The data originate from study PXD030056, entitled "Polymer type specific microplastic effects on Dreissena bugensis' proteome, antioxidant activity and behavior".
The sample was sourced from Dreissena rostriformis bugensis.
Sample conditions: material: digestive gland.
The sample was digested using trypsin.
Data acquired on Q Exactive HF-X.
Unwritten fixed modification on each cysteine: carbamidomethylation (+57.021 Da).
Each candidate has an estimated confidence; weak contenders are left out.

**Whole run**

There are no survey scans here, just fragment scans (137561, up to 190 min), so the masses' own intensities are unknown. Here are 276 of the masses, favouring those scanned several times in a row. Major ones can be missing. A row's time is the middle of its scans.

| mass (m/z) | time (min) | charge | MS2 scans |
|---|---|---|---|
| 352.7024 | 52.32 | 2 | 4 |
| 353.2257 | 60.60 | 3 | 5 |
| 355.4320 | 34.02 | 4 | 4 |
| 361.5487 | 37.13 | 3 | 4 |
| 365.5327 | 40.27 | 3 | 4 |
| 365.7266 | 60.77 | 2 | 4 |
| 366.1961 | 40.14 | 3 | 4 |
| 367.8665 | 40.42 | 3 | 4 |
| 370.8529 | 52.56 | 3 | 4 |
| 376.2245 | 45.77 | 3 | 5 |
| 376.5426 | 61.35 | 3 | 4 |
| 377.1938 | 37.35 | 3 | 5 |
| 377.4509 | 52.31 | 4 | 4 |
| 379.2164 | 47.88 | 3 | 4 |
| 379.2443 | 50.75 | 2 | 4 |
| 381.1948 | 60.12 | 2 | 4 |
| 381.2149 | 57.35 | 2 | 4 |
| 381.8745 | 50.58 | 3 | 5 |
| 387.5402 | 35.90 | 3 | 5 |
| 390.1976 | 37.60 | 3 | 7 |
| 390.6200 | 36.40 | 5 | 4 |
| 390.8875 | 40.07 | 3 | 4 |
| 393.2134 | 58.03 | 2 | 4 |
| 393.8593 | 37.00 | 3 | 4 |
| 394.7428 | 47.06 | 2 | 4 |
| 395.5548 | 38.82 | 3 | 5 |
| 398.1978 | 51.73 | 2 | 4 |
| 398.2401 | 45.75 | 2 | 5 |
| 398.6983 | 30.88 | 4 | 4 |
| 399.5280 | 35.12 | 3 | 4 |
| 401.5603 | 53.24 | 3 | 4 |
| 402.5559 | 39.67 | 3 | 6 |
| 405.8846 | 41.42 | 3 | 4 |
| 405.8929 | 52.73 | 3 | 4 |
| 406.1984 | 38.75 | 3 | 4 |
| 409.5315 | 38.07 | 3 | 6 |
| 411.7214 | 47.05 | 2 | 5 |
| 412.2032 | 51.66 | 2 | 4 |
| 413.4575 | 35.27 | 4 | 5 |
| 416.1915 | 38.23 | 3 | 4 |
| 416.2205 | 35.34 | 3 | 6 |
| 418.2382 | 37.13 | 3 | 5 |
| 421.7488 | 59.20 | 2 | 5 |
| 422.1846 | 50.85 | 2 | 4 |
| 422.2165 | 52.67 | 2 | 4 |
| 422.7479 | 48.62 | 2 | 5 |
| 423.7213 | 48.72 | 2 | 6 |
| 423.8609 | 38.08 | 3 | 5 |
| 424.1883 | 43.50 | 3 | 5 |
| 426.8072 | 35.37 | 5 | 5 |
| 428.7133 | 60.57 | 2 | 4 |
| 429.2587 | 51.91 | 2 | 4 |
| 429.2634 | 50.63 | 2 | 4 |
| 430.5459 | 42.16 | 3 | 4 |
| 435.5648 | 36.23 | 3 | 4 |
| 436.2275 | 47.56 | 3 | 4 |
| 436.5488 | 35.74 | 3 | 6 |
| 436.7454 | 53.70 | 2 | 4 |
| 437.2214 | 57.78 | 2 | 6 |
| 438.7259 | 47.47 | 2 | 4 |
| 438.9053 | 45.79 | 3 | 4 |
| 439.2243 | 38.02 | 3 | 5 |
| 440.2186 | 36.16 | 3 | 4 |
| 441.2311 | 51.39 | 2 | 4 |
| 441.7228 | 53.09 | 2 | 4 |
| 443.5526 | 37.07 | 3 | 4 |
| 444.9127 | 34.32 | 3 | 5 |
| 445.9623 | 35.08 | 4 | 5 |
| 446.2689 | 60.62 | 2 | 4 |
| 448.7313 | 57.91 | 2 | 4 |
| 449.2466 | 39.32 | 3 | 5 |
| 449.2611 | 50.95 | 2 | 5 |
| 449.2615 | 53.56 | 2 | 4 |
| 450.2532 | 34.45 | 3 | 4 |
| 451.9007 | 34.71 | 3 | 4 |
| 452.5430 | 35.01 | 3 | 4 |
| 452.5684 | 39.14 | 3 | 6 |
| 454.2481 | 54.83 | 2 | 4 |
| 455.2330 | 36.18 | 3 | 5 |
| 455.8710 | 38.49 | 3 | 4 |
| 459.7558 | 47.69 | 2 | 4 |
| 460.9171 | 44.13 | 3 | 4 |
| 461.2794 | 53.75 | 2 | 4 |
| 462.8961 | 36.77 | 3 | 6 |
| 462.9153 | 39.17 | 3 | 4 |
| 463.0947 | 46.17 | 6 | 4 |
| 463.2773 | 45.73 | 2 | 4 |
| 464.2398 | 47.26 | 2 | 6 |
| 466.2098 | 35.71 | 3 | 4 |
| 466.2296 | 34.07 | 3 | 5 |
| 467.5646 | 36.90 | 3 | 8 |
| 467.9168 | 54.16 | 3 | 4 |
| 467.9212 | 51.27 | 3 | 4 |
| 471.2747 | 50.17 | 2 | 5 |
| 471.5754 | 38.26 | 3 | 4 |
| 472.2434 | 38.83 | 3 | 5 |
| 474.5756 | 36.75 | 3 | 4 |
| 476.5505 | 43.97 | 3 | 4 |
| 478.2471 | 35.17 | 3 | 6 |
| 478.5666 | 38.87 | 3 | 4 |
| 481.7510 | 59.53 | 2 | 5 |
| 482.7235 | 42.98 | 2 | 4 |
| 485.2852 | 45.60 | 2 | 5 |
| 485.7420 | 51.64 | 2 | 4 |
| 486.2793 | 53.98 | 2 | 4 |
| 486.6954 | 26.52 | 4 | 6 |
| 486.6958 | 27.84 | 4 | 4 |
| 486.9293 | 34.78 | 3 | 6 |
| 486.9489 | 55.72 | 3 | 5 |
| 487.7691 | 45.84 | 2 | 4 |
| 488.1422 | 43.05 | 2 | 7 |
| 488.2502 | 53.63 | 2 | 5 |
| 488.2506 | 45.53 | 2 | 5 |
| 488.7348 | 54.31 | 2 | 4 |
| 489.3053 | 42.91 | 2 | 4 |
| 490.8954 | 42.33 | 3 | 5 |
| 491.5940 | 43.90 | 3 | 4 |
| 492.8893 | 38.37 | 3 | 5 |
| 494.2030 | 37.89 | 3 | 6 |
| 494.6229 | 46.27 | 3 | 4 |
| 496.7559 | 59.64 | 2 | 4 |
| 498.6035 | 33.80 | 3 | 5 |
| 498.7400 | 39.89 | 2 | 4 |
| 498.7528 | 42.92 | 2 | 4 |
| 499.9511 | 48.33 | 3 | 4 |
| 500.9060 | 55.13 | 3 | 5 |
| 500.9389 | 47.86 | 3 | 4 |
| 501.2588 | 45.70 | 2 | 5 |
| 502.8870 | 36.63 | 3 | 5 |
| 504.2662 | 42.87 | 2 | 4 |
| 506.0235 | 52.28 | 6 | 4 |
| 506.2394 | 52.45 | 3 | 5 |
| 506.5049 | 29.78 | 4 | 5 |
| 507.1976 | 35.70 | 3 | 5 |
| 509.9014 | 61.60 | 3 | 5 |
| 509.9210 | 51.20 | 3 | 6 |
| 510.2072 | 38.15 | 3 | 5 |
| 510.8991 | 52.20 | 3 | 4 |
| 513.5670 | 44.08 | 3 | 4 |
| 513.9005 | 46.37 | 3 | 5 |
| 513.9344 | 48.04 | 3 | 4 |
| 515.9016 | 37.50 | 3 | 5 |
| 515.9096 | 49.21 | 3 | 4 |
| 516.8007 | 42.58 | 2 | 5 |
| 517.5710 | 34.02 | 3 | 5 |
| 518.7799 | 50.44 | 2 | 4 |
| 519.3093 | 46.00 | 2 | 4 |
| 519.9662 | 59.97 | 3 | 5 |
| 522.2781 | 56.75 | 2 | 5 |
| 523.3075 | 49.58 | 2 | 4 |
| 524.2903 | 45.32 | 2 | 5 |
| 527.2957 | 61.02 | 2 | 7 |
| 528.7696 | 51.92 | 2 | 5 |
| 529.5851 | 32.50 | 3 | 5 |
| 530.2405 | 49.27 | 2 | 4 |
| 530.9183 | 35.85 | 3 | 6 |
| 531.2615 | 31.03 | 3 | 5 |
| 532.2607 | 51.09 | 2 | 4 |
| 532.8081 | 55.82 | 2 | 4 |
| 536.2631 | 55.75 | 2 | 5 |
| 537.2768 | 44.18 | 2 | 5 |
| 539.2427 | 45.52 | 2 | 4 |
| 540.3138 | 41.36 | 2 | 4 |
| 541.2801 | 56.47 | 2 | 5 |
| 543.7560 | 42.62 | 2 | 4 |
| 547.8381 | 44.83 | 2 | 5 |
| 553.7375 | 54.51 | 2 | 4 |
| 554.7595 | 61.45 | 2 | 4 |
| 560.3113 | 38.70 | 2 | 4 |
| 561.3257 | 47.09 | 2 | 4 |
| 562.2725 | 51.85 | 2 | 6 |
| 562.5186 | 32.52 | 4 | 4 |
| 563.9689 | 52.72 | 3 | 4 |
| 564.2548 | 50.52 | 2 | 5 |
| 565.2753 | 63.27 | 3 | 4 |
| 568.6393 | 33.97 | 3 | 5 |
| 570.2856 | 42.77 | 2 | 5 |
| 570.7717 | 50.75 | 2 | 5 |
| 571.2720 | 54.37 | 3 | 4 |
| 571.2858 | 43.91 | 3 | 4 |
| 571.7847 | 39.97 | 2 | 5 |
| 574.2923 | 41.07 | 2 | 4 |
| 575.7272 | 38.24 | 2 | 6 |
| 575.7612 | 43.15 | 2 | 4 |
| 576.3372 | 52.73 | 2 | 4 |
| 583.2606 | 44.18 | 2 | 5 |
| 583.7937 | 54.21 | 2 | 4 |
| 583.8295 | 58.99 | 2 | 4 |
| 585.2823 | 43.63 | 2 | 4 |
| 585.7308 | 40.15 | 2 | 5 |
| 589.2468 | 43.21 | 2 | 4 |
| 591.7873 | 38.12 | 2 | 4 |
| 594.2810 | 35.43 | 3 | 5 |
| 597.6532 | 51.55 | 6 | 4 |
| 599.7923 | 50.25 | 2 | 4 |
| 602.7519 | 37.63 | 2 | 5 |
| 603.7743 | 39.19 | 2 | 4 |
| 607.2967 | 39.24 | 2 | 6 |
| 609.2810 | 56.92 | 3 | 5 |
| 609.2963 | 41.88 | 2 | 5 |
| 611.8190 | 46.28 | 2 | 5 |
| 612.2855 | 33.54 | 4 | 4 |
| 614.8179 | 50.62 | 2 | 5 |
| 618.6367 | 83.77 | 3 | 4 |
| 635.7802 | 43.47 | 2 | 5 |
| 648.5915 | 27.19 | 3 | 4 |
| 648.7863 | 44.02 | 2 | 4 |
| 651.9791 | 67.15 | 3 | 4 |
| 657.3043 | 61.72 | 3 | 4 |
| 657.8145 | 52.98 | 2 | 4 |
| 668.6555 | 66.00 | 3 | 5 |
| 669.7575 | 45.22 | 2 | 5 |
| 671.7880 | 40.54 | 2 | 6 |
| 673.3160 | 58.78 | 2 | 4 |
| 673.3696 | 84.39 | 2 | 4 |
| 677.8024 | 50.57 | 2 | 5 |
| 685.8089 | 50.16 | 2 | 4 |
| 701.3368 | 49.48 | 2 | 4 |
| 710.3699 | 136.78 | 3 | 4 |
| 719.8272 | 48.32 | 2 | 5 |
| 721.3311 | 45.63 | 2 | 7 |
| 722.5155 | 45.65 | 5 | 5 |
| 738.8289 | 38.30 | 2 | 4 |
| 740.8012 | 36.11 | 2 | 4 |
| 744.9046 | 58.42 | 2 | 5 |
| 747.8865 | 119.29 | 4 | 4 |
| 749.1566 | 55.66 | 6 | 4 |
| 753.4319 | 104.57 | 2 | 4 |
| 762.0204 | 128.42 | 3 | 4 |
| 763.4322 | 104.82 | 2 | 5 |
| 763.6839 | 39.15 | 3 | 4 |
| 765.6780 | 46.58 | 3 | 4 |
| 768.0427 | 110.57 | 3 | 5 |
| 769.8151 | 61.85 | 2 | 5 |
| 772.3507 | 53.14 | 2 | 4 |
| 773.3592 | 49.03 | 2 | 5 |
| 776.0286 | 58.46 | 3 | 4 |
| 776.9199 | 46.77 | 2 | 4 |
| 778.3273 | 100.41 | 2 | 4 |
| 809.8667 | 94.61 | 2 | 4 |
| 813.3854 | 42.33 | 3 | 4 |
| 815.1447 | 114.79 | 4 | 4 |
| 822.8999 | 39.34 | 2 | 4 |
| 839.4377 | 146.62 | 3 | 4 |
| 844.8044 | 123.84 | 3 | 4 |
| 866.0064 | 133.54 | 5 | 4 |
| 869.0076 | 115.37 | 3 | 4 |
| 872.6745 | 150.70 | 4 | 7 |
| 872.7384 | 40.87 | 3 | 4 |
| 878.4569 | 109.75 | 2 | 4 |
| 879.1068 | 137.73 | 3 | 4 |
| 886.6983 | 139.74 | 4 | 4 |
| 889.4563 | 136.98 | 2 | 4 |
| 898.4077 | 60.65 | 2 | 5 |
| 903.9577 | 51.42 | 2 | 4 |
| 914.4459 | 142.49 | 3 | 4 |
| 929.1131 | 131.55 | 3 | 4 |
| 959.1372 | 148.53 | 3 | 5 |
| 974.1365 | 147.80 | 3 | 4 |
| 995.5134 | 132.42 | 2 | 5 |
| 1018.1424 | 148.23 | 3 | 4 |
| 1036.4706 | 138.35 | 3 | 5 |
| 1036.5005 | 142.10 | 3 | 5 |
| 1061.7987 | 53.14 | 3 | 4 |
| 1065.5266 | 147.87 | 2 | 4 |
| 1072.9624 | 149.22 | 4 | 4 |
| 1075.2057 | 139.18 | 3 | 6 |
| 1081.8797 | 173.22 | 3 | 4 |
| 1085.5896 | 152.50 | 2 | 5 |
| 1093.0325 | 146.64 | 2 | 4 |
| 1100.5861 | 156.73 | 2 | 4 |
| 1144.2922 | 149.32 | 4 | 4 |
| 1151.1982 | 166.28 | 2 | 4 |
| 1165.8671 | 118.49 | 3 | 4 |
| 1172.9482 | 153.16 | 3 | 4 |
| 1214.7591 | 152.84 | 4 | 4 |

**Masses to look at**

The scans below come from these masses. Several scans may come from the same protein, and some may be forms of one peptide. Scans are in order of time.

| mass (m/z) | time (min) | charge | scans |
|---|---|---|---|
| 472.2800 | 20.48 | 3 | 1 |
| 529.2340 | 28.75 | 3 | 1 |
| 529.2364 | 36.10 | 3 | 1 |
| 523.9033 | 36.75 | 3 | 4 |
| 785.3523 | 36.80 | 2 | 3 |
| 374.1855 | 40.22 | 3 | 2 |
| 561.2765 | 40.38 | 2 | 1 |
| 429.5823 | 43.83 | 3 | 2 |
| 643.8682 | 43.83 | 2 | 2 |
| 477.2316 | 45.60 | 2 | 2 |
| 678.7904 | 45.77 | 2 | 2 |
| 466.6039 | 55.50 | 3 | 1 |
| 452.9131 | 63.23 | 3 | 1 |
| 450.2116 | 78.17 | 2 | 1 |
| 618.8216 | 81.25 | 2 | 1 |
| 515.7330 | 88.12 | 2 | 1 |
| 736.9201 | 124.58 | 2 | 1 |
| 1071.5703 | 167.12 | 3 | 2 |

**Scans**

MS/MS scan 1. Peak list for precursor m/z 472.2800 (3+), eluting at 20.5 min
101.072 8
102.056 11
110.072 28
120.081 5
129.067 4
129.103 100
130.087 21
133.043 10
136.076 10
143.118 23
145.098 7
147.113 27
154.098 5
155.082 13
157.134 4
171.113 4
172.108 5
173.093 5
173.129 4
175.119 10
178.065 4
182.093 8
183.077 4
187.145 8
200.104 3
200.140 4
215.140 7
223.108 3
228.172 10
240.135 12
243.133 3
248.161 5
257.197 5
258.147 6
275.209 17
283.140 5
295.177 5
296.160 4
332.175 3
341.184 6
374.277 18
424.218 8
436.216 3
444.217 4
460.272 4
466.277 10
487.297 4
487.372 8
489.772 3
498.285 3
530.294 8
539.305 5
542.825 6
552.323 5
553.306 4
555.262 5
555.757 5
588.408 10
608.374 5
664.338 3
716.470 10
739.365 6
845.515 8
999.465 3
Fragment matches:
- y1 +K, 147.113
- y2 +K, 275.209
- y3 +V, 374.277
- y5 +TI, 588.408
- y7 +GA, 716.470
- y8 +E, 845.515
- y9++ +K, 487.297
- y11++ +LE, 608.374
- b2 +QA, 200.104
- y1-H2O, 129.103
- y1-NH3, 130.087
- y2-H2O, 257.197
- y10-H2O++, 542.825
- b2-H2O, 182.093
- b2-NH3, 183.077
- b3-H2O, 295.177
- b3-NH3, 296.160
- b4-H2O, 424.218
- b5-H2O, 552.323
- b5-NH3, 553.306
- b6-H2O++, 341.184
- b7-NH3, 739.365
- a1, 101.072
- a2, 172.108
- p-H2O+++, 466.277
- immonium E, 102.056
Top hit: QALEKEGATIVKK
Match confidence: 99%
Could also be: none found

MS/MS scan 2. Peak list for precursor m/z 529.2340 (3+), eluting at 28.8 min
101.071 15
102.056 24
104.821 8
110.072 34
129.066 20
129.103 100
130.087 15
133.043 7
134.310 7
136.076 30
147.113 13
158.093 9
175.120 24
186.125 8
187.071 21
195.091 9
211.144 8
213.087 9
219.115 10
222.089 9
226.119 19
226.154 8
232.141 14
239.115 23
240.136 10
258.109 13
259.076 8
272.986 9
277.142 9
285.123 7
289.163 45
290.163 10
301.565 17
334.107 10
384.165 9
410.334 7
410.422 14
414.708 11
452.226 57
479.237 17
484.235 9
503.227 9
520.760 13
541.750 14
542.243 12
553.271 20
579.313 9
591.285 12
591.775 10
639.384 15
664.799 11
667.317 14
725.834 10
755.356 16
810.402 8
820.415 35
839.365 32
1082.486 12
Fragment matches:
- y1 +R, 175.120
- y2 +G, 232.141
- y3 +G, 289.163
- y4 +Y, 452.226
- y5 +T, 553.271
- y5++, 277.142
- y6 +N, 667.317
- y8 +GD, 839.365
- y9++ +K, 484.235
- y10 +D, 1082.486
- y10++, 541.750
- y11++ +V, 591.285
- y12++ +M(ox), 664.799
- b2 +AG, 129.066
- b3 +E, 258.109
- y1-NH3, 158.093
- a2, 101.071
- GEM(ox) internal, 334.107
- immonium E, 102.056
- immonium Y, 136.076
Top hit: AGEM(ox)VDKGDNTYGGR
Match confidence: 99%
Could also be: none found

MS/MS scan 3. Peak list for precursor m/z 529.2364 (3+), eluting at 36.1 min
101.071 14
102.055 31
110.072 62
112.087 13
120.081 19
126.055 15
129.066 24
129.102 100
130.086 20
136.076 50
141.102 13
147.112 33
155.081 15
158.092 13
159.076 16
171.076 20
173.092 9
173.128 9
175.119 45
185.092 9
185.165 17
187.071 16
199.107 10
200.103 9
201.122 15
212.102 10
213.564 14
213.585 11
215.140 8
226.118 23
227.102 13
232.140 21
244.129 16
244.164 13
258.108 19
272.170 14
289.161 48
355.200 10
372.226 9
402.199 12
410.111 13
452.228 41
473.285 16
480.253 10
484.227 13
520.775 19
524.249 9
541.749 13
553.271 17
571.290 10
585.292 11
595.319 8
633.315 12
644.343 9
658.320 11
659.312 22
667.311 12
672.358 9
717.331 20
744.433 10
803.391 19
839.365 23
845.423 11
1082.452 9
Same precursor as scan 2, but 7 min later. Recurring here: scan 2's y2, y3, y4, y5, y6, y8, y9++ and y10++.
Fragment matches:
- y1 +R, 175.119
- y2 +G, 232.140
- y3 +G, 289.161
- y4 +Y, 452.228
- y5 +T, 553.271
- y6 +N, 667.311
- y8 +GD, 839.365
- y9++ +K, 484.227
- y10++ +D, 541.749
- b2 +AG, 129.066
- b3 +E, 258.108
- y1-NH3, 158.092
- a2, 101.071
- immonium E, 102.055
- immonium R-NH3, 112.087
- immonium Y, 136.076
Top hit: AGEM(ox)VDKGDNTYGGR
Match confidence: 99%
Could also be: none found

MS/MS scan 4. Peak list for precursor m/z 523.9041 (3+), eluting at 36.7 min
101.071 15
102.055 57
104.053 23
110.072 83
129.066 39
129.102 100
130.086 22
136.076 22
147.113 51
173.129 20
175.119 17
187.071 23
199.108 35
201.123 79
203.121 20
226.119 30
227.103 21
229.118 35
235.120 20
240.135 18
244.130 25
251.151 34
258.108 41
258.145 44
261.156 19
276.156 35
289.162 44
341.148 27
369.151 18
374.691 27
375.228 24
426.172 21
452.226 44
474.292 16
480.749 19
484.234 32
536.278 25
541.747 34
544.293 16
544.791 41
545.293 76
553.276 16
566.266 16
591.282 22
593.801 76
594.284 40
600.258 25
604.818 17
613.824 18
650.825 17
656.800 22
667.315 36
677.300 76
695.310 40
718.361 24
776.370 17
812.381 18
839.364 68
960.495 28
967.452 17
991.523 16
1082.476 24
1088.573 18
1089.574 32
Compared with scan 2, the neutral mass is about 15.99 Da lighter. The peaks in common include that scan's y3, y4, y5, y6, y8, y9++, y10++ and y11++. Moved by the same mass, divided by the ion's charge: scan 2's y12++ to 656.800.
Fragment matches:
- y1 +R, 175.119
- y3 +GG, 289.162
- y4 +Y, 452.226
- y5 +T, 553.276
- y6 +N, 667.315
- y8 +GD, 839.364
- y9 +K, 967.452
- y9++, 484.234
- y10++ +D, 541.747
- y11++ +V, 591.282
- y12++ +M, 656.800
- b2 +AG, 129.066
- b3 +E, 258.108
- a2, 101.071
- immonium E, 102.055
- immonium M, 104.053
- immonium Y, 136.076
Top hit: AGEMVDKGDNTYGGR
Match confidence: 99%
Could also be: none found

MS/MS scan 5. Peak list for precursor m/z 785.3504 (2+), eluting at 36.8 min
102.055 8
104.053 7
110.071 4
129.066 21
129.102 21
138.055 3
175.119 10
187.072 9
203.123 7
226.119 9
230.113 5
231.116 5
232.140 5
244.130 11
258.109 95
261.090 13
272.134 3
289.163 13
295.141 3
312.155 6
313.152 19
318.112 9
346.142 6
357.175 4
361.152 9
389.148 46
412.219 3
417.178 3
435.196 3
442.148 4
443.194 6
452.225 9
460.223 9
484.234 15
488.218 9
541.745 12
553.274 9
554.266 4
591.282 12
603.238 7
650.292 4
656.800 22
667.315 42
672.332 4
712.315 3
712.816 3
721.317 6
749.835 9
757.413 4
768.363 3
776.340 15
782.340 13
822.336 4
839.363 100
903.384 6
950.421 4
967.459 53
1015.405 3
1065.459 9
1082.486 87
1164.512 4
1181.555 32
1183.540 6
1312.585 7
The same neutral mass as scan 4, at another charge and at about the same time. Recurring here: scan 4's y5, y6, y8, y9, y9++, y10++, y11++ and y12++.
Fragment matches:
- y1 +R, 175.119
- y2 +G, 232.140
- y3 +G, 289.163
- y4 +Y, 452.225
- y5 +T, 553.274
- y6 +N, 667.315
- y7 +D, 782.340
- y8 +G, 839.363
- y9 +K, 967.459
- y9++, 484.234
- y10 +D, 1082.486
- y10++, 541.745
- y11 +V, 1181.555
- y11++, 591.282
- y12 +M, 1312.585
- y12++, 656.800
- y13++ +E, 721.317
- y14++ +G, 749.835
- b2 +AG, 129.066
- b3 +E, 258.109
- b4 +M, 389.148
- b5 +V, 488.218
- b6 +D, 603.238
- b9 +KGD, 903.384
- y3-NH3, 272.134
- y4-NH3, 435.196
- y6-NH3, 650.292
- y8-NH3, 822.336
- y10-NH3, 1065.459
- y13-H2O++, 712.315
- y13-NH3++, 712.816
- b9-H2O++, 443.194
- a3, 230.113
- a4, 361.152
- a5, 460.223
- p-H2O++, 776.340
- GE internal, 187.072
- MV-CO internal, 203.123
- MV internal, 231.116
- DK internal, 244.130
- EM internal, 261.090
- GEM internal, 318.112
- MVD internal, 346.142
- GEMV internal, 417.178
- immonium E, 102.055
- immonium M, 104.053
Top hit: AGEMVDKGDNTYGGR
Match confidence: 99%
Could also be: none found

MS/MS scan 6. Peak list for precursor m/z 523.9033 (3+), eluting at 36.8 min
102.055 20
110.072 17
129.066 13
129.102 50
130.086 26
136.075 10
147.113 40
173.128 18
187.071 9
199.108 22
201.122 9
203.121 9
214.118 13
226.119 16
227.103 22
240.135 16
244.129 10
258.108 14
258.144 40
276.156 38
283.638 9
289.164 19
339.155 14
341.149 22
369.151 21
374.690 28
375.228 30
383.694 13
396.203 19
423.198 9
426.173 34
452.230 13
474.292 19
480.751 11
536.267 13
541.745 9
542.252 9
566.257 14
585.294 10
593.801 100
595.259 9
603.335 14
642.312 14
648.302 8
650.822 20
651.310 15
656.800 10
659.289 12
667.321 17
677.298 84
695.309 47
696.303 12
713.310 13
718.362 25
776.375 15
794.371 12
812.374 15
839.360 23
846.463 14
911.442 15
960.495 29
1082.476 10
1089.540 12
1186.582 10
Same neutral mass as scan 5, in a different charge state and at about the same time. The peaks in common include that scan's b3, y3, y4, y6, y8, y10, y10++ and y12++.
Fragment matches:
- y3 +GGR, 289.164
- y4 +Y, 452.230
- y6 +NT, 667.321
- y8 +GD, 839.360
- y10 +DK, 1082.476
- y10++, 541.745
- y12++ +MV, 656.800
- b2 +AG, 129.066
- b3 +E, 258.108
- immonium E, 102.055
- immonium Y, 136.075
- y10++ isotope, 542.252
Top hit: AGEMVDKGDNTYGGR
Match confidence: 90%
Could also be: none found

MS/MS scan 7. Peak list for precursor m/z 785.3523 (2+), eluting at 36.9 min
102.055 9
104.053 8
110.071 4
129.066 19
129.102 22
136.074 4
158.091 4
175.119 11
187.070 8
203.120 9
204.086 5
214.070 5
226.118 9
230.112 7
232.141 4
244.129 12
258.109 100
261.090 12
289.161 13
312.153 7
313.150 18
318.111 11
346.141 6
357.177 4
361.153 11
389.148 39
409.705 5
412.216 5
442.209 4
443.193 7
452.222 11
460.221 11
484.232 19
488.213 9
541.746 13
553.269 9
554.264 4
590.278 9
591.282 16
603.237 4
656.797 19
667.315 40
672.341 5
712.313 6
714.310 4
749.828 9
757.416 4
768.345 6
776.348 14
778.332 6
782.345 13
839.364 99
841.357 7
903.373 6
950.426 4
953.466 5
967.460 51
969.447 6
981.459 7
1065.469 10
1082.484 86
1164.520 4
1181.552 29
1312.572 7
Same neutral mass as scan 4, at another charge and at about the same time. The peaks in common include scan 4's y5, y6, y8, y9, y9++, y10++, y11++ and y12++.
Fragment matches:
- y1 +R, 175.119
- y2 +G, 232.141
- y3 +G, 289.161
- y4 +Y, 452.222
- y5 +T, 553.269
- y6 +N, 667.315
- y7 +D, 782.345
- y8 +G, 839.364
- y9 +K, 967.460
- y9++, 484.232
- y10 +D, 1082.484
- y10++, 541.746
- y11 +V, 1181.552
- y11++, 591.282
- y12 +M, 1312.572
- y12++, 656.797
- y14++ +GE, 749.828
- b2 +AG, 129.066
- b3 +E, 258.109
- b4 +M, 389.148
- b5 +V, 488.213
- b6 +D, 603.237
- b9 +KGD, 903.373
- y1-NH3, 158.091
- y9-NH3, 950.426
- y10-NH3, 1065.469
- y11-NH3, 1164.520
- y13-H2O++, 712.313
- b7-NH3, 714.310
- b9-H2O++, 443.193
- a3, 230.112
- a4, 361.153
- a5, 460.221
- p-H2O++, 776.348
- GE internal, 187.070
- DK internal, 244.129
- EM internal, 261.090
- GEM internal, 318.111
- MVD internal, 346.141
- immonium E, 102.055
- immonium M, 104.053
- immonium Y, 136.074
Top hit: AGEMVDKGDNTYGGR
Match confidence: 99%
Could also be: none found

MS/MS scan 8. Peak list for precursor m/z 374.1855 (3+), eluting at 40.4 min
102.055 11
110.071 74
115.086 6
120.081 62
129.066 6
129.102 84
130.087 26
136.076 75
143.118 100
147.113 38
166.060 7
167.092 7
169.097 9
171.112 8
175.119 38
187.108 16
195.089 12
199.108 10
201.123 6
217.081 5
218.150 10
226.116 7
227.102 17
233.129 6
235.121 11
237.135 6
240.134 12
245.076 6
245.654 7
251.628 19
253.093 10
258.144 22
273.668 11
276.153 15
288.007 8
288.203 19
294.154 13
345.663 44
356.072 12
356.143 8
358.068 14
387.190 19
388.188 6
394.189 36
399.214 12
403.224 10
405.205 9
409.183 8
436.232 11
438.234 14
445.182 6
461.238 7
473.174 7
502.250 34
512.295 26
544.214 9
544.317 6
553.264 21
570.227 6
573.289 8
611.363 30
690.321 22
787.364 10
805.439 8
Fragment matches:
- y1 +K, 147.113
- y2 +A, 218.150
- y4 +GY, 438.234
- y5 +D, 553.264
- y6 +H, 690.321
- y6++, 345.663
- y7++ +P, 394.189
- b2 +GI, 171.112
- y1-H2O, 129.102
- y1-NH3, 130.087
- y2-NH3, 201.123
- a2, 143.118
- PH internal, 235.121
- HD internal, 253.093
- HDGY internal, 473.174
- PHDGY internal, 570.227
- immonium H, 110.071
- immonium Y, 136.076
Top hit: GIYPHDGYAK
Match confidence: 99%
Could also be: none found

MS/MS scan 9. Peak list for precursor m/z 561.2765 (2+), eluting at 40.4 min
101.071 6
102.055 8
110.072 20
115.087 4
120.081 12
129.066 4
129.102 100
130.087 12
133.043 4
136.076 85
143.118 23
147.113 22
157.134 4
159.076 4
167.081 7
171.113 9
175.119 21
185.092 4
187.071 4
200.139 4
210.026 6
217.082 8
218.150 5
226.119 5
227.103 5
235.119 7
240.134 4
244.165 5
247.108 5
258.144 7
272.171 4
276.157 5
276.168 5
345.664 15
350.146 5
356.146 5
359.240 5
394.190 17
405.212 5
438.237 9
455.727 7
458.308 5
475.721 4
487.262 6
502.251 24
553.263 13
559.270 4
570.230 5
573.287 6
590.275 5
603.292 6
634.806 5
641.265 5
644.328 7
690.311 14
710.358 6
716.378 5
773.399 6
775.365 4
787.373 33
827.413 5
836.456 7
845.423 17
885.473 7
Fragment matches:
- y1 +K, 147.113
- y2 +A, 218.150
- y4 +GY, 438.237
- y5 +D, 553.263
- y6++ +H, 345.664
- y7 +P, 787.373
- y7++, 394.190
- y8++ +Y, 475.721
- b2 +GI, 171.113
- y1-H2O, 129.102
- y1-NH3, 130.087
- y2-H2O, 200.139
- a2, 143.118
- PH internal, 235.119
- PHD internal, 350.146
- PHDGY internal, 570.230
- PHDGYA internal, 641.265
- immonium H, 110.072
- immonium Y, 136.076
Top hit: GIYPHDGYAK via the M+1 peak
Match confidence: 99%
Could also be: none found

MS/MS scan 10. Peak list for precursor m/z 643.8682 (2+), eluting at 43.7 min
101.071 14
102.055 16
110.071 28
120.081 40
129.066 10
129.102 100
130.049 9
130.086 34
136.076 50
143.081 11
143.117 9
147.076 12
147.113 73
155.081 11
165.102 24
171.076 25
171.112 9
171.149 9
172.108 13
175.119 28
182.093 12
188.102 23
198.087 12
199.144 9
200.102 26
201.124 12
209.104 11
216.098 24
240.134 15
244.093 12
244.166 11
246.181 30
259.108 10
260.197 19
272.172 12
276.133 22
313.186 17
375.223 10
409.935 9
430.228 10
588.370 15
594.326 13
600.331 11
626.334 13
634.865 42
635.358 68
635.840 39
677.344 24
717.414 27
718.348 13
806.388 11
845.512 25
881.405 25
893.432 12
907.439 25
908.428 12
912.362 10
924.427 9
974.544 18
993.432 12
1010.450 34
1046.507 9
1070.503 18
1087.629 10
Compared with scan 1, the neutral mass is about 128.10 Da lighter. The peaks in common include scan 1's b2 and y1. Moved by the same mass: scan 1's y3 to 246.181 (y2 here), y7 to 588.370 (y6 here), y8 to 717.414 (y7 here).
Fragment matches:
- y1 +K, 147.113
- y2 +V, 246.181
- y6, 588.370
- y7 +E, 717.414
- y8 +K, 845.512
- y9 +E, 974.544
- y10 +L, 1087.629
- b2 +QA, 200.102
- b3 +L, 313.186
- y1-H2O, 129.102
- y1-NH3, 130.086
- b2-H2O, 182.093
- a1, 101.071
- a2, 172.108
- p-H2O++, 634.865
- p-NH3++, 635.358
- immonium E, 102.055
Top hit: QALEKEGATIVK
Match confidence: 99%
Could also be: none found

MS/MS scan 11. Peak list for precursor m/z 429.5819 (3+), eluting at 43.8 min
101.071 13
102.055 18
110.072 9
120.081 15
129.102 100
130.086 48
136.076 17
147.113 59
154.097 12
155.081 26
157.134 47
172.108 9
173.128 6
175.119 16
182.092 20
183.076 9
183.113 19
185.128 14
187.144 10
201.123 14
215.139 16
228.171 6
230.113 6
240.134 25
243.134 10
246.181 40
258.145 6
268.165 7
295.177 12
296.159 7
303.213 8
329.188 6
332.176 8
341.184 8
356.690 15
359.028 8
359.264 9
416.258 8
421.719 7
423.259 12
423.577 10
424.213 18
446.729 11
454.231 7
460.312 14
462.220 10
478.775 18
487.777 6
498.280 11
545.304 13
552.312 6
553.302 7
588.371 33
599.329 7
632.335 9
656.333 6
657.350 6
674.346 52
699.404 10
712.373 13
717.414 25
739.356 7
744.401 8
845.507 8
The same neutral mass as scan 10, in a different charge state and at about the same time. Shared peaks include that scan's y1, y2, y6, y7 and y8.
Fragment matches:
- y1 +K, 147.113
- y2 +V, 246.181
- y3 +I, 359.264
- y4 +T, 460.312
- y6 +GA, 588.371
- y7 +E, 717.414
- y8 +K, 845.507
- y8++, 423.259
- y9++ +E, 487.777
- y1-H2O, 129.102
- y1-NH3, 130.086
- y2-H2O, 228.171
- y7-H2O, 699.404
- y9-H2O++, 478.775
- b2-H2O, 182.092
- b2-NH3, 183.076
- b3-H2O, 295.177
- b3-NH3, 296.159
- b5-H2O, 552.312
- b5-NH3, 553.302
- b6-H2O++, 341.184
- b7-NH3, 739.356
- a1, 101.071
- a2, 172.108
- p-H2O+++, 423.577
- GAT internal, 230.113
- immonium E, 102.055
Top hit: QALEKEGATIVK
Match confidence: 99%
Could also be: none found

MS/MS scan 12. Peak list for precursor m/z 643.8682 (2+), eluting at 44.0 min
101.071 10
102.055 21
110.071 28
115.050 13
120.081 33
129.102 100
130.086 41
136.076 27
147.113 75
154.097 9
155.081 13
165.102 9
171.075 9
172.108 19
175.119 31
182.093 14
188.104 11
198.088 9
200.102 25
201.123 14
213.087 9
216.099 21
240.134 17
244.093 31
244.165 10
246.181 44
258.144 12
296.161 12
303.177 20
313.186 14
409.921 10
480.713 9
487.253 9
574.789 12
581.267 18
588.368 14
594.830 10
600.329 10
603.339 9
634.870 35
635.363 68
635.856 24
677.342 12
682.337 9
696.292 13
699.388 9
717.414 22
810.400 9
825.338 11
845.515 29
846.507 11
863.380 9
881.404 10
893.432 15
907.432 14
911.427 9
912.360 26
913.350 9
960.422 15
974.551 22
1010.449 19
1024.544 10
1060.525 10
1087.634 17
Same precursor as scan 10 and at about the same time. Recurring here: that scan's b3, y1, y2, y6, y7, y8, y9 and y10.
Fragment matches:
- y1 +K, 147.113
- y2 +V, 246.181
- y6, 588.368
- y7 +E, 717.414
- y8 +K, 845.515
- y9 +E, 974.551
- y10 +L, 1087.634
- b2 +QA, 200.102
- b3 +L, 313.186
- y1-H2O, 129.102
- y1-NH3, 130.086
- b2-H2O, 182.093
- b3-NH3, 296.161
- b6-NH3, 682.337
- b8-NH3, 810.400
- a1, 101.071
- a2, 172.108
- p-H2O++, 634.870
- immonium E, 102.055
Top hit: QALEKEGATIVK
Match confidence: 99%
Could also be: none found

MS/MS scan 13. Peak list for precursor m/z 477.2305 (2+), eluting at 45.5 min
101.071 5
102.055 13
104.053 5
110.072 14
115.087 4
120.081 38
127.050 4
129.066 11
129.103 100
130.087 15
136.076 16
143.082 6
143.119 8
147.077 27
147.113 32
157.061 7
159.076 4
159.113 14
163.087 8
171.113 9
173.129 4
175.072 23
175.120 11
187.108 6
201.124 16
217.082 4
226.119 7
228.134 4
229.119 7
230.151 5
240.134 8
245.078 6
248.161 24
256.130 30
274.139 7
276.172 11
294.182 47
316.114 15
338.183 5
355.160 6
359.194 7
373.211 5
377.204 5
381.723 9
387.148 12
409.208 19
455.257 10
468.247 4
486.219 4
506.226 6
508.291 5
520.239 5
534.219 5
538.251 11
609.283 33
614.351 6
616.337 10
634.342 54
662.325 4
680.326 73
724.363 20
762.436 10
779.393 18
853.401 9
Fragment matches:
- y1 +K, 147.113
- y2 +F, 294.182
- y3 +D, 409.208
- y4 +E, 538.251
- y5 +A, 609.283
- y6 +A, 680.326
- y7 +V, 779.393
- b2 +SS, 175.072
- b3 +V, 274.139
- y1-H2O, 129.103
- y1-NH3, 130.087
- y2-H2O, 276.172
- y4-H2O, 520.239
- b2-H2O, 157.061
- b3-H2O, 256.130
- a2, 147.077
- AA-CO internal, 115.087
- AA internal, 143.082
- VA-CO internal, 143.119
- SV-CO internal, 159.113
- VA internal, 171.113
- SV internal, 187.108
- ED-CO internal, 217.082
- ED internal, 245.078
- AED internal, 316.114
- AAED internal, 387.148
- immonium E, 102.055
- immonium F, 120.081
Top hit: SSVAAEDFK
Match confidence: 99%
Could also be: none found

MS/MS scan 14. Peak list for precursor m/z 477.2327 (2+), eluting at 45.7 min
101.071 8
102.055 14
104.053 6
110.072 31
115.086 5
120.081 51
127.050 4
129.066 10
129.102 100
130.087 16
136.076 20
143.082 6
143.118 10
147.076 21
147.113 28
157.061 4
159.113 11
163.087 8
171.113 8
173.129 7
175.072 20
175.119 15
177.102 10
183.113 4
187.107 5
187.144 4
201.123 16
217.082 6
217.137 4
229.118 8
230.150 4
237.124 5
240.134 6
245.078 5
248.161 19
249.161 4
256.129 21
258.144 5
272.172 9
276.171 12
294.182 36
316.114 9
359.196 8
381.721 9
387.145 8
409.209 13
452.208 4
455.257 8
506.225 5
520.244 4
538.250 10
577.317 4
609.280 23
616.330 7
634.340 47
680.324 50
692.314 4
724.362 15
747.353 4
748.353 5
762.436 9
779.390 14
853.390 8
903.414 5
The same precursor as scan 13 and at about the same time. Recurring here: that scan's b2, y1, y2, y3, y4, y6 and y7.
Fragment matches:
- y1 +K, 147.113
- y2 +F, 294.182
- y3 +D, 409.209
- y4 +E, 538.250
- y6 +AA, 680.324
- y7 +V, 779.390
- b2 +SS, 175.072
- y1-H2O, 129.102
- y1-NH3, 130.087
- y2-H2O, 276.171
- y4-H2O, 520.244
- b2-H2O, 157.061
- b3-H2O, 256.129
- a2, 147.076
- SVA-H2O internal, 240.134
- SVA internal, 258.144
- AED internal, 316.114
- immonium E, 102.055
- immonium F, 120.081
Top hit: SSVAAEDFK
Match confidence: 99%
Could also be: none found

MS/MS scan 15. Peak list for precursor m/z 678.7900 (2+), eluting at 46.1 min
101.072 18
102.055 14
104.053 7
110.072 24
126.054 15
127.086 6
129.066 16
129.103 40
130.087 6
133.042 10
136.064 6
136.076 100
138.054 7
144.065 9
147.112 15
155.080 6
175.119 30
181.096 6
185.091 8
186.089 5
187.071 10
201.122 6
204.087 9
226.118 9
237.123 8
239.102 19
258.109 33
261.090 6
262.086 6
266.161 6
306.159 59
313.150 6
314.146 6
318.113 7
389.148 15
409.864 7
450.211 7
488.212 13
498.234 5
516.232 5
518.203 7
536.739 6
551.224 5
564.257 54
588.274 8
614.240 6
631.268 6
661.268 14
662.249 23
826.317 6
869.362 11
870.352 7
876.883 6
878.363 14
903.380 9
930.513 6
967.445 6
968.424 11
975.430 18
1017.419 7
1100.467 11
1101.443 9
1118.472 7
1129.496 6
Relative to scan 5, the neutral mass is about 213.12 Da lighter. The peaks in common include scan 5's b2, b3, b4, b5 and b9. Moved by the same mass: scan 5's y4 to 239.102 (y2 here), y10 to 869.362 (y8 here), y11 to 968.424 (y9 here).
Fragment matches:
- y2 +YG, 239.102
- y8, 869.362
- y9 +V, 968.424
- b2 +AG, 129.066
- b3 +E, 258.109
- b4 +M, 389.148
- b5 +V, 488.212
- b9, 903.380
- b10 +N, 1017.419
- b11 +T, 1118.472
- b11-H2O, 1100.467
- b11-NH3, 1101.443
- b11-NH3++, 551.224
- a2, 101.072
- immonium E, 102.055
- immonium M, 104.053
- immonium Y, 136.076
Top hit: AGEMVDKGDNTYG
Match confidence: 99%
Could also be: none found

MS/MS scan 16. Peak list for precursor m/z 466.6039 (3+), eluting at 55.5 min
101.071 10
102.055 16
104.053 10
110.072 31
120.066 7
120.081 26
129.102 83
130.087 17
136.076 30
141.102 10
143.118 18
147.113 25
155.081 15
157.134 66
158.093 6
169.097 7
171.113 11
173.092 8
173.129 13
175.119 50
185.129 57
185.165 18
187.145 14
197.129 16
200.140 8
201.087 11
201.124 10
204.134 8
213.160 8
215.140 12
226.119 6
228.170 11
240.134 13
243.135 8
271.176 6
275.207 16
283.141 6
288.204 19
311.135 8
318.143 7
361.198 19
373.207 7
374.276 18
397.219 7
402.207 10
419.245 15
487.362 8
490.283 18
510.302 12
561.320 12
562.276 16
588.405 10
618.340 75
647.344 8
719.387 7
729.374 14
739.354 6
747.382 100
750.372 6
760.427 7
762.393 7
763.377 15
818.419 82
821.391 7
Relative to scan 1, this peptide measures about 17.03 Da lighter. Recurring here: scan 1's y1, y2, y3 and y5.
Fragment matches:
- y1 +K, 147.113
- y2 +K, 275.207
- y3 +V, 374.276
- y4 +I, 487.362
- y5 +T, 588.405
- b7, 739.354
- y1-H2O, 129.102
- y1-NH3, 130.087
- a2, 155.081
- immonium Q, 101.071
- immonium E, 102.055
Top hit: (pyro)-QALEKEGATIVKK
Match confidence: 90%
Could also be: none found

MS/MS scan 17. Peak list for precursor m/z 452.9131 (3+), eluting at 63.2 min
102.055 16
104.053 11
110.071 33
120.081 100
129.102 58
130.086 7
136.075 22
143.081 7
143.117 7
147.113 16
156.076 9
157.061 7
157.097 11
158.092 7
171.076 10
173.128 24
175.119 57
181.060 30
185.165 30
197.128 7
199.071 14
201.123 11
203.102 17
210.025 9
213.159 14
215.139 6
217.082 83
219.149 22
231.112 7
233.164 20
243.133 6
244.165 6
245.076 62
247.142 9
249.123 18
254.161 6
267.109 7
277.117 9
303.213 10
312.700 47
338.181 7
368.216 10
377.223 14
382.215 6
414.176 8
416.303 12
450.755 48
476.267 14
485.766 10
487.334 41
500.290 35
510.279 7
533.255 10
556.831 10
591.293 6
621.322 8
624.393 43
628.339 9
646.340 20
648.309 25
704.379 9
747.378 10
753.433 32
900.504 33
Fragment matches:
- y1 +R, 175.119
- y2 +K, 303.213
- y4 +AI, 487.334
- y5 +H, 624.393
- y5++, 312.700
- y6 +E, 753.433
- y6++, 377.223
- y7 +F, 900.504
- y7++, 450.755
- y8++ +V, 500.290
- y9++ +I, 556.831
- b2 +DE, 245.076
- y1-NH3, 158.092
- y6-H2O++, 368.216
- a2, 217.082
- IV-CO internal, 185.165
- IV internal, 213.159
- EI-CO internal, 215.139
- VF-CO internal, 219.149
- EI internal, 243.133
- VF internal, 247.142
- FE-CO internal, 249.123
- EH internal, 267.109
- FE internal, 277.117
- FEH internal, 414.176
- immonium E, 102.055
- immonium H, 110.071
- immonium F, 120.081
Top hit: DEIVFEHAIKR
Match confidence: 99%
Could also be: none found

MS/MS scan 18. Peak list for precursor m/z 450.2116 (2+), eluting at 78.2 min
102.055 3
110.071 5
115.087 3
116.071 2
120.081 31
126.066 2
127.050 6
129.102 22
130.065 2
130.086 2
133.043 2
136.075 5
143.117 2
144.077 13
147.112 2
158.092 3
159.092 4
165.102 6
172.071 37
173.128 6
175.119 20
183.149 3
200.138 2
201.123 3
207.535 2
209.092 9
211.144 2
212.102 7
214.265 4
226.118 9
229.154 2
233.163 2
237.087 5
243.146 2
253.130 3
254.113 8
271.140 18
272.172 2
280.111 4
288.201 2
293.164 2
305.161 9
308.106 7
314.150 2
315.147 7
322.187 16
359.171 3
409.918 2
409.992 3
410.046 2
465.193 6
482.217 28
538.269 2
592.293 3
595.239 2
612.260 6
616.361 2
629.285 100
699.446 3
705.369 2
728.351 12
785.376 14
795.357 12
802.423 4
Fragment matches:
- y1 +R, 175.119
- y2 +F, 322.187
- y3 +C, 482.217
- y4 +F, 629.285
- y4++, 315.147
- y5 +V, 728.351
- y6 +G, 785.376
- b2 +NG, 172.071
- b3 +V, 271.140
- y1-NH3, 158.092
- y2-NH3, 305.161
- y3-NH3, 465.193
- y4-NH3, 612.260
- b3-H2O, 253.130
- b3-NH3, 254.113
- a2, 144.077
- a3, 243.146
- FC-CO internal, 280.111
- FC internal, 308.106
- immonium F, 120.081
- immonium C(cam), 133.043
Top hit: NGVFCFR
Match confidence: 99%
Could also be: none found

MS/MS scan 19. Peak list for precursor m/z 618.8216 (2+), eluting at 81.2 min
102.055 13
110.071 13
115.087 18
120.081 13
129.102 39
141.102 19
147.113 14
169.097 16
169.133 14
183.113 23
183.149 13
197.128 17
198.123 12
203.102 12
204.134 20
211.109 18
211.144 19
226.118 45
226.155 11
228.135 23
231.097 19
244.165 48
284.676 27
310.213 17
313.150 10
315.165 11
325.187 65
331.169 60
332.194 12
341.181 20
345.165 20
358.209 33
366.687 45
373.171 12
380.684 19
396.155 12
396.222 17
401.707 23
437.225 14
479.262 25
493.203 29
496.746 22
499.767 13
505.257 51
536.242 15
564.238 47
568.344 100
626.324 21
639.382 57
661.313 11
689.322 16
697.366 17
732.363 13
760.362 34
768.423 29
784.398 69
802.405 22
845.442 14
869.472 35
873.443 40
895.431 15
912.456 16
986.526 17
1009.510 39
Fragment matches:
- y1 +K, 147.113
- y2 +G, 204.134
- y3 +Q, 332.194
- y4 +F, 479.262
- y5 +F, 626.324
- y6 +A, 697.366
- y7 +S, 784.398
- y8 +Q, 912.456
- y9 +P, 1009.510
- y9++, 505.257
- b2 +LN, 228.135
- b3 +P, 325.187
- y1-H2O, 129.102
- y3-NH3, 315.165
- y8-NH3, 895.431
- y9-NH3++, 496.746
- b2-NH3, 211.109
- PQS internal, 313.150
- immonium F, 120.081
Top hit: LNPQSAFFQGK
Match confidence: 99%
Could also be: none found

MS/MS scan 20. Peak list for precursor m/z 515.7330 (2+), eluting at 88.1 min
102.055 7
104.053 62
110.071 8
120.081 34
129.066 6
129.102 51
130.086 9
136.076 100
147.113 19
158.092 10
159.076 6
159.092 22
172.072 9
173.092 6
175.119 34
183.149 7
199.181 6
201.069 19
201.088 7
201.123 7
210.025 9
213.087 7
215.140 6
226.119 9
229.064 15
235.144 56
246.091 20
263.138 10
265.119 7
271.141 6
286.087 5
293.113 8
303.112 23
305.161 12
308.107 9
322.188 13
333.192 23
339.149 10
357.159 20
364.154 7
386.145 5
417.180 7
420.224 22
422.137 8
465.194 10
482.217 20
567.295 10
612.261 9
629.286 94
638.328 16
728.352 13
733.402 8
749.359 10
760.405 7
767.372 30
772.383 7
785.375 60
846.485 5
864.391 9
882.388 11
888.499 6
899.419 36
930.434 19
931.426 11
Against scan 18, this peptide measures about 131.04 Da heavier. Shared peaks include scan 18's y1, y2, y3, y4, y5 and y6. Shifted by that mass: scan 18's b2 to 303.112 (b3 here).
Fragment matches:
- y1 +R, 175.119
- y2 +F, 322.188
- y3 +C, 482.217
- y4 +F, 629.286
- y5 +V, 728.352
- y6 +G, 785.375
- y7 +N, 899.419
- b2 +MN, 246.091
- b3 +G, 303.112
- y1-NH3, 158.092
- y2-NH3, 305.161
- y3-NH3, 465.194
- y4-NH3, 612.261
- y7-NH3, 882.388
- b2-NH3, 229.064
- b3-NH3, 286.087
- NG internal, 172.072
- NGV internal, 271.141
- FC internal, 308.107
- immonium M, 104.053
- immonium F, 120.081
Top hit: MNGVFCFR
Match confidence: 99%
Could also be: none found

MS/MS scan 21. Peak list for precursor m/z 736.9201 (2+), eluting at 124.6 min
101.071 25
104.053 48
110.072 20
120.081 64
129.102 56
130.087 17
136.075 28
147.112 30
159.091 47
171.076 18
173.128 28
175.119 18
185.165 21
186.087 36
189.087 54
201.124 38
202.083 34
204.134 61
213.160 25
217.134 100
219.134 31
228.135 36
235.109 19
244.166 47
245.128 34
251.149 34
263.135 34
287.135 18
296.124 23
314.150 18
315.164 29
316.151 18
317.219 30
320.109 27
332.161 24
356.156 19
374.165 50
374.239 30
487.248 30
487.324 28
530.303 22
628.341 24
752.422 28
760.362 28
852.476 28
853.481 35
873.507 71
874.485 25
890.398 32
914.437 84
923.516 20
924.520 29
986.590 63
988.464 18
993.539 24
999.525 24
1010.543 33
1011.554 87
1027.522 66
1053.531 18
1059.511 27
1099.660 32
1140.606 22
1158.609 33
Fragment matches:
- y1 +K, 147.112
- y3 +NL, 374.239
- y4 +L, 487.324
- y8, 873.507
- y9 +I, 986.590
- y10 +I, 1099.660
- b2 +ST, 189.087
- b4 +GQ, 374.165
- b5 +I, 487.248
- y1-H2O, 129.102
- y1-NH3, 130.087
- b2-H2O, 171.076
- b4-H2O, 356.156
- immonium Q, 101.071
Top hit: STGQIIADSILNLK
Match confidence: 99%
Could also be: none found

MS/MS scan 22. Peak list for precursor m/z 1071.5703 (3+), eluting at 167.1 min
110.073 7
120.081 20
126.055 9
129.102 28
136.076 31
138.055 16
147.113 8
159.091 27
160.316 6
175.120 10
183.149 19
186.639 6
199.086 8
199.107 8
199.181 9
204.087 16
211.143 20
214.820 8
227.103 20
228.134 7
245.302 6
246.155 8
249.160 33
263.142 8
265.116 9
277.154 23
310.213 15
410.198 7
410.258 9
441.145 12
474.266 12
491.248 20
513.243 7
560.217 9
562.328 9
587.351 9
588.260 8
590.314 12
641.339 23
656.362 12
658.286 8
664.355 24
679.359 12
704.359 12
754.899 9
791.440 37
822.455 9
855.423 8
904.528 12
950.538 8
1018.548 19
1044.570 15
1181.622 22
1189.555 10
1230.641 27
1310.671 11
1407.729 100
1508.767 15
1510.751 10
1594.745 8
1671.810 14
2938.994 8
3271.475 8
Fragment matches:
- y1 +R, 175.120
- y4 +GLE, 474.266
- y5 +L, 587.351
- y7 +GF, 791.440
- y8 +I, 904.528
- y9 +N, 1018.548
- y10 +Y, 1181.622
- y11 +E, 1310.671
- y12 +P, 1407.729
- y12++, 704.359
- y13 +T, 1508.767
- y13++, 754.899
- y14 +Y, 1671.810
- b2 +LY, 277.154
- b4 +VD, 491.248
- b5 +V, 590.314
- b9, 1044.570
- b10 +W, 1230.641
- b11++ +P, 664.355
- a2, 249.160
- PI-CO internal, 183.149
- PT internal, 199.107
- PI internal, 211.143
- PE internal, 227.103
- NI internal, 228.134
- YT internal, 265.116
- PIV internal, 310.213
- PTQW internal, 513.243
- immonium F, 120.081
- immonium Y, 136.076
- immonium W, 159.091
Top hit: LYVDVKPTQWPIVYTPEYNIGFLGLER via the M+2 peak
Match confidence: 99%
Could also be: none found

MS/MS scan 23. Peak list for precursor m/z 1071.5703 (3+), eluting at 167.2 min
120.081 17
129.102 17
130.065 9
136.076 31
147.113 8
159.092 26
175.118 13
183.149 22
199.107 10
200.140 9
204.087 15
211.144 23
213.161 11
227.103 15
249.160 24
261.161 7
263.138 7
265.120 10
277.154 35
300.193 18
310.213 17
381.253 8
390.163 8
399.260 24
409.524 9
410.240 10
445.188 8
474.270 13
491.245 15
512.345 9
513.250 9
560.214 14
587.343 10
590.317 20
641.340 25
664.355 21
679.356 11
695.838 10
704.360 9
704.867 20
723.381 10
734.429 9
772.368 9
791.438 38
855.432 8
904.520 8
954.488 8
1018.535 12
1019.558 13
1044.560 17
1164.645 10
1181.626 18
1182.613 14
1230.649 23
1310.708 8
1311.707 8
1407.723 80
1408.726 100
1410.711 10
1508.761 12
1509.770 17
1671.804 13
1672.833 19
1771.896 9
Fragment matches:
- y1 +R, 175.118
- y4 +GLE, 474.270
- y5 +L, 587.343
- y7 +GF, 791.438
- y8 +I, 904.520
- y10 +YN, 1181.626
- y12 +PE, 1407.723
- y12++, 704.360
- y13 +T, 1508.761
- b2 +LY, 277.154
- b4 +VD, 491.245
- b5 +V, 590.317
- b9, 1044.560
- b10 +W, 1230.649
- b11++ +P, 664.355
- b26-H2O++, 1509.770
- a2, 249.160
- PI-CO internal, 183.149
- PT internal, 199.107
- PI internal, 211.144
- IV internal, 213.161
- PE internal, 227.103
- FL internal, 261.161
- YV internal, 263.138
- PIV internal, 310.213
- PEY internal, 390.163
- PTQWPI internal, 723.381
- immonium F, 120.081
- immonium Y, 136.076
- immonium W, 159.092
- y12++ isotope, 704.867
- y12 isotope, 1408.726
Top hit: LYVDVKPTQWPIVYTPEYNIGFLGLER via the M+2 peak
Match confidence: 65%
Could also be: LYVDVKPTQWPIVYTPEYN(deam)IGFLGLER via the M+1 peak [30%]
Either deamidation, or the instrument picked a heavier isotope.

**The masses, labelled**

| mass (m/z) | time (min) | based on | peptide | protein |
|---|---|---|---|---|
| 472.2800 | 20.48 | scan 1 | QALEKEGATIVKK | Sterol carrier protein 2 (A0A9D4HAW7) |
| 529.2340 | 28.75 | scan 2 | AGEM(ox)VDKGDNTYGGR | Sterol carrier protein 2 (A0A9D4HAW7) |
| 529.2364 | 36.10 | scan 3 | AGEM(ox)VDKGDNTYGGR | Sterol carrier protein 2 (A0A9D4HAW7) |
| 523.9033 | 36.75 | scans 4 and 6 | AGEMVDKGDNTYGGR | Sterol carrier protein 2 (A0A9D4HAW7) |
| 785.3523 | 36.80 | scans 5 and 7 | AGEMVDKGDNTYGGR | Sterol carrier protein 2 (A0A9D4HAW7) |
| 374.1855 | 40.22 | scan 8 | GIYPHDGYAK | Histone deacetylase 11 (A0A9D4GFY1) |
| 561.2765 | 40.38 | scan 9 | GIYPHDGYAK via the M+1 peak | Histone deacetylase 11 (A0A9D4GFY1) |
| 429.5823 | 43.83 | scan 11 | QALEKEGATIVK | Sterol carrier protein 2 (A0A9D4HAW7) |
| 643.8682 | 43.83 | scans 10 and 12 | QALEKEGATIVK | Sterol carrier protein 2 (A0A9D4HAW7) |
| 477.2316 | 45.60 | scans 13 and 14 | SSVAAEDFK | Sterol carrier protein 2 (A0A9D4HAW7) |
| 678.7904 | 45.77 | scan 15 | AGEMVDKGDNTYG | Sterol carrier protein 2 (A0A9D4HAW7) |
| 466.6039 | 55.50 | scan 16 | (pyro)-QALEKEGATIVKK | Sterol carrier protein 2 (A0A9D4HAW7) |
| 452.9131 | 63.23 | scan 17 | DEIVFEHAIKR | Histone deacetylase 11 (A0A9D4GFY1) |
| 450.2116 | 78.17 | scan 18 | NGVFCFR | Sterol carrier protein 2 (A0A9D4HAW7) |
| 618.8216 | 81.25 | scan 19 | LNPQSAFFQGK | Sterol carrier protein 2 (A0A9D4HAW7) |
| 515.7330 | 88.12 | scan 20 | MNGVFCFR | Sterol carrier protein 2 (A0A9D4HAW7) |
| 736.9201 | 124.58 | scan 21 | STGQIIADSILNLK | Histone deacetylase 11 (A0A9D4GFY1) |
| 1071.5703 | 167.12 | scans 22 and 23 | LYVDVKPTQWPIVYTPEYNIGFLGLER via the M+2 peak | Histone deacetylase 11 (A0A9D4GFY1) |

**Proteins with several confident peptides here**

- Scans 1, 2, 3, 4, 5, 6, 7, 10, 11, 12, 13, 14, 15, 16, 18, 19 and 20: 8 peptides of Sterol carrier protein 2 (DPMN_105058, A0A9D4HAW7, Dreissena polymorpha). These scans cover residues 317-331, 411-419, 429-449 and 498-508 of its 532 residues.
- Scans 8, 9, 17, 21, 22 and 23: 4 peptides of Histone deacetylase 11 (DPMN_118166, A0A9D4GFY1, Dreissena polymorpha). These scans cover residues 37-63, 237-246, 312-322 and 337-350 of its 377 residues.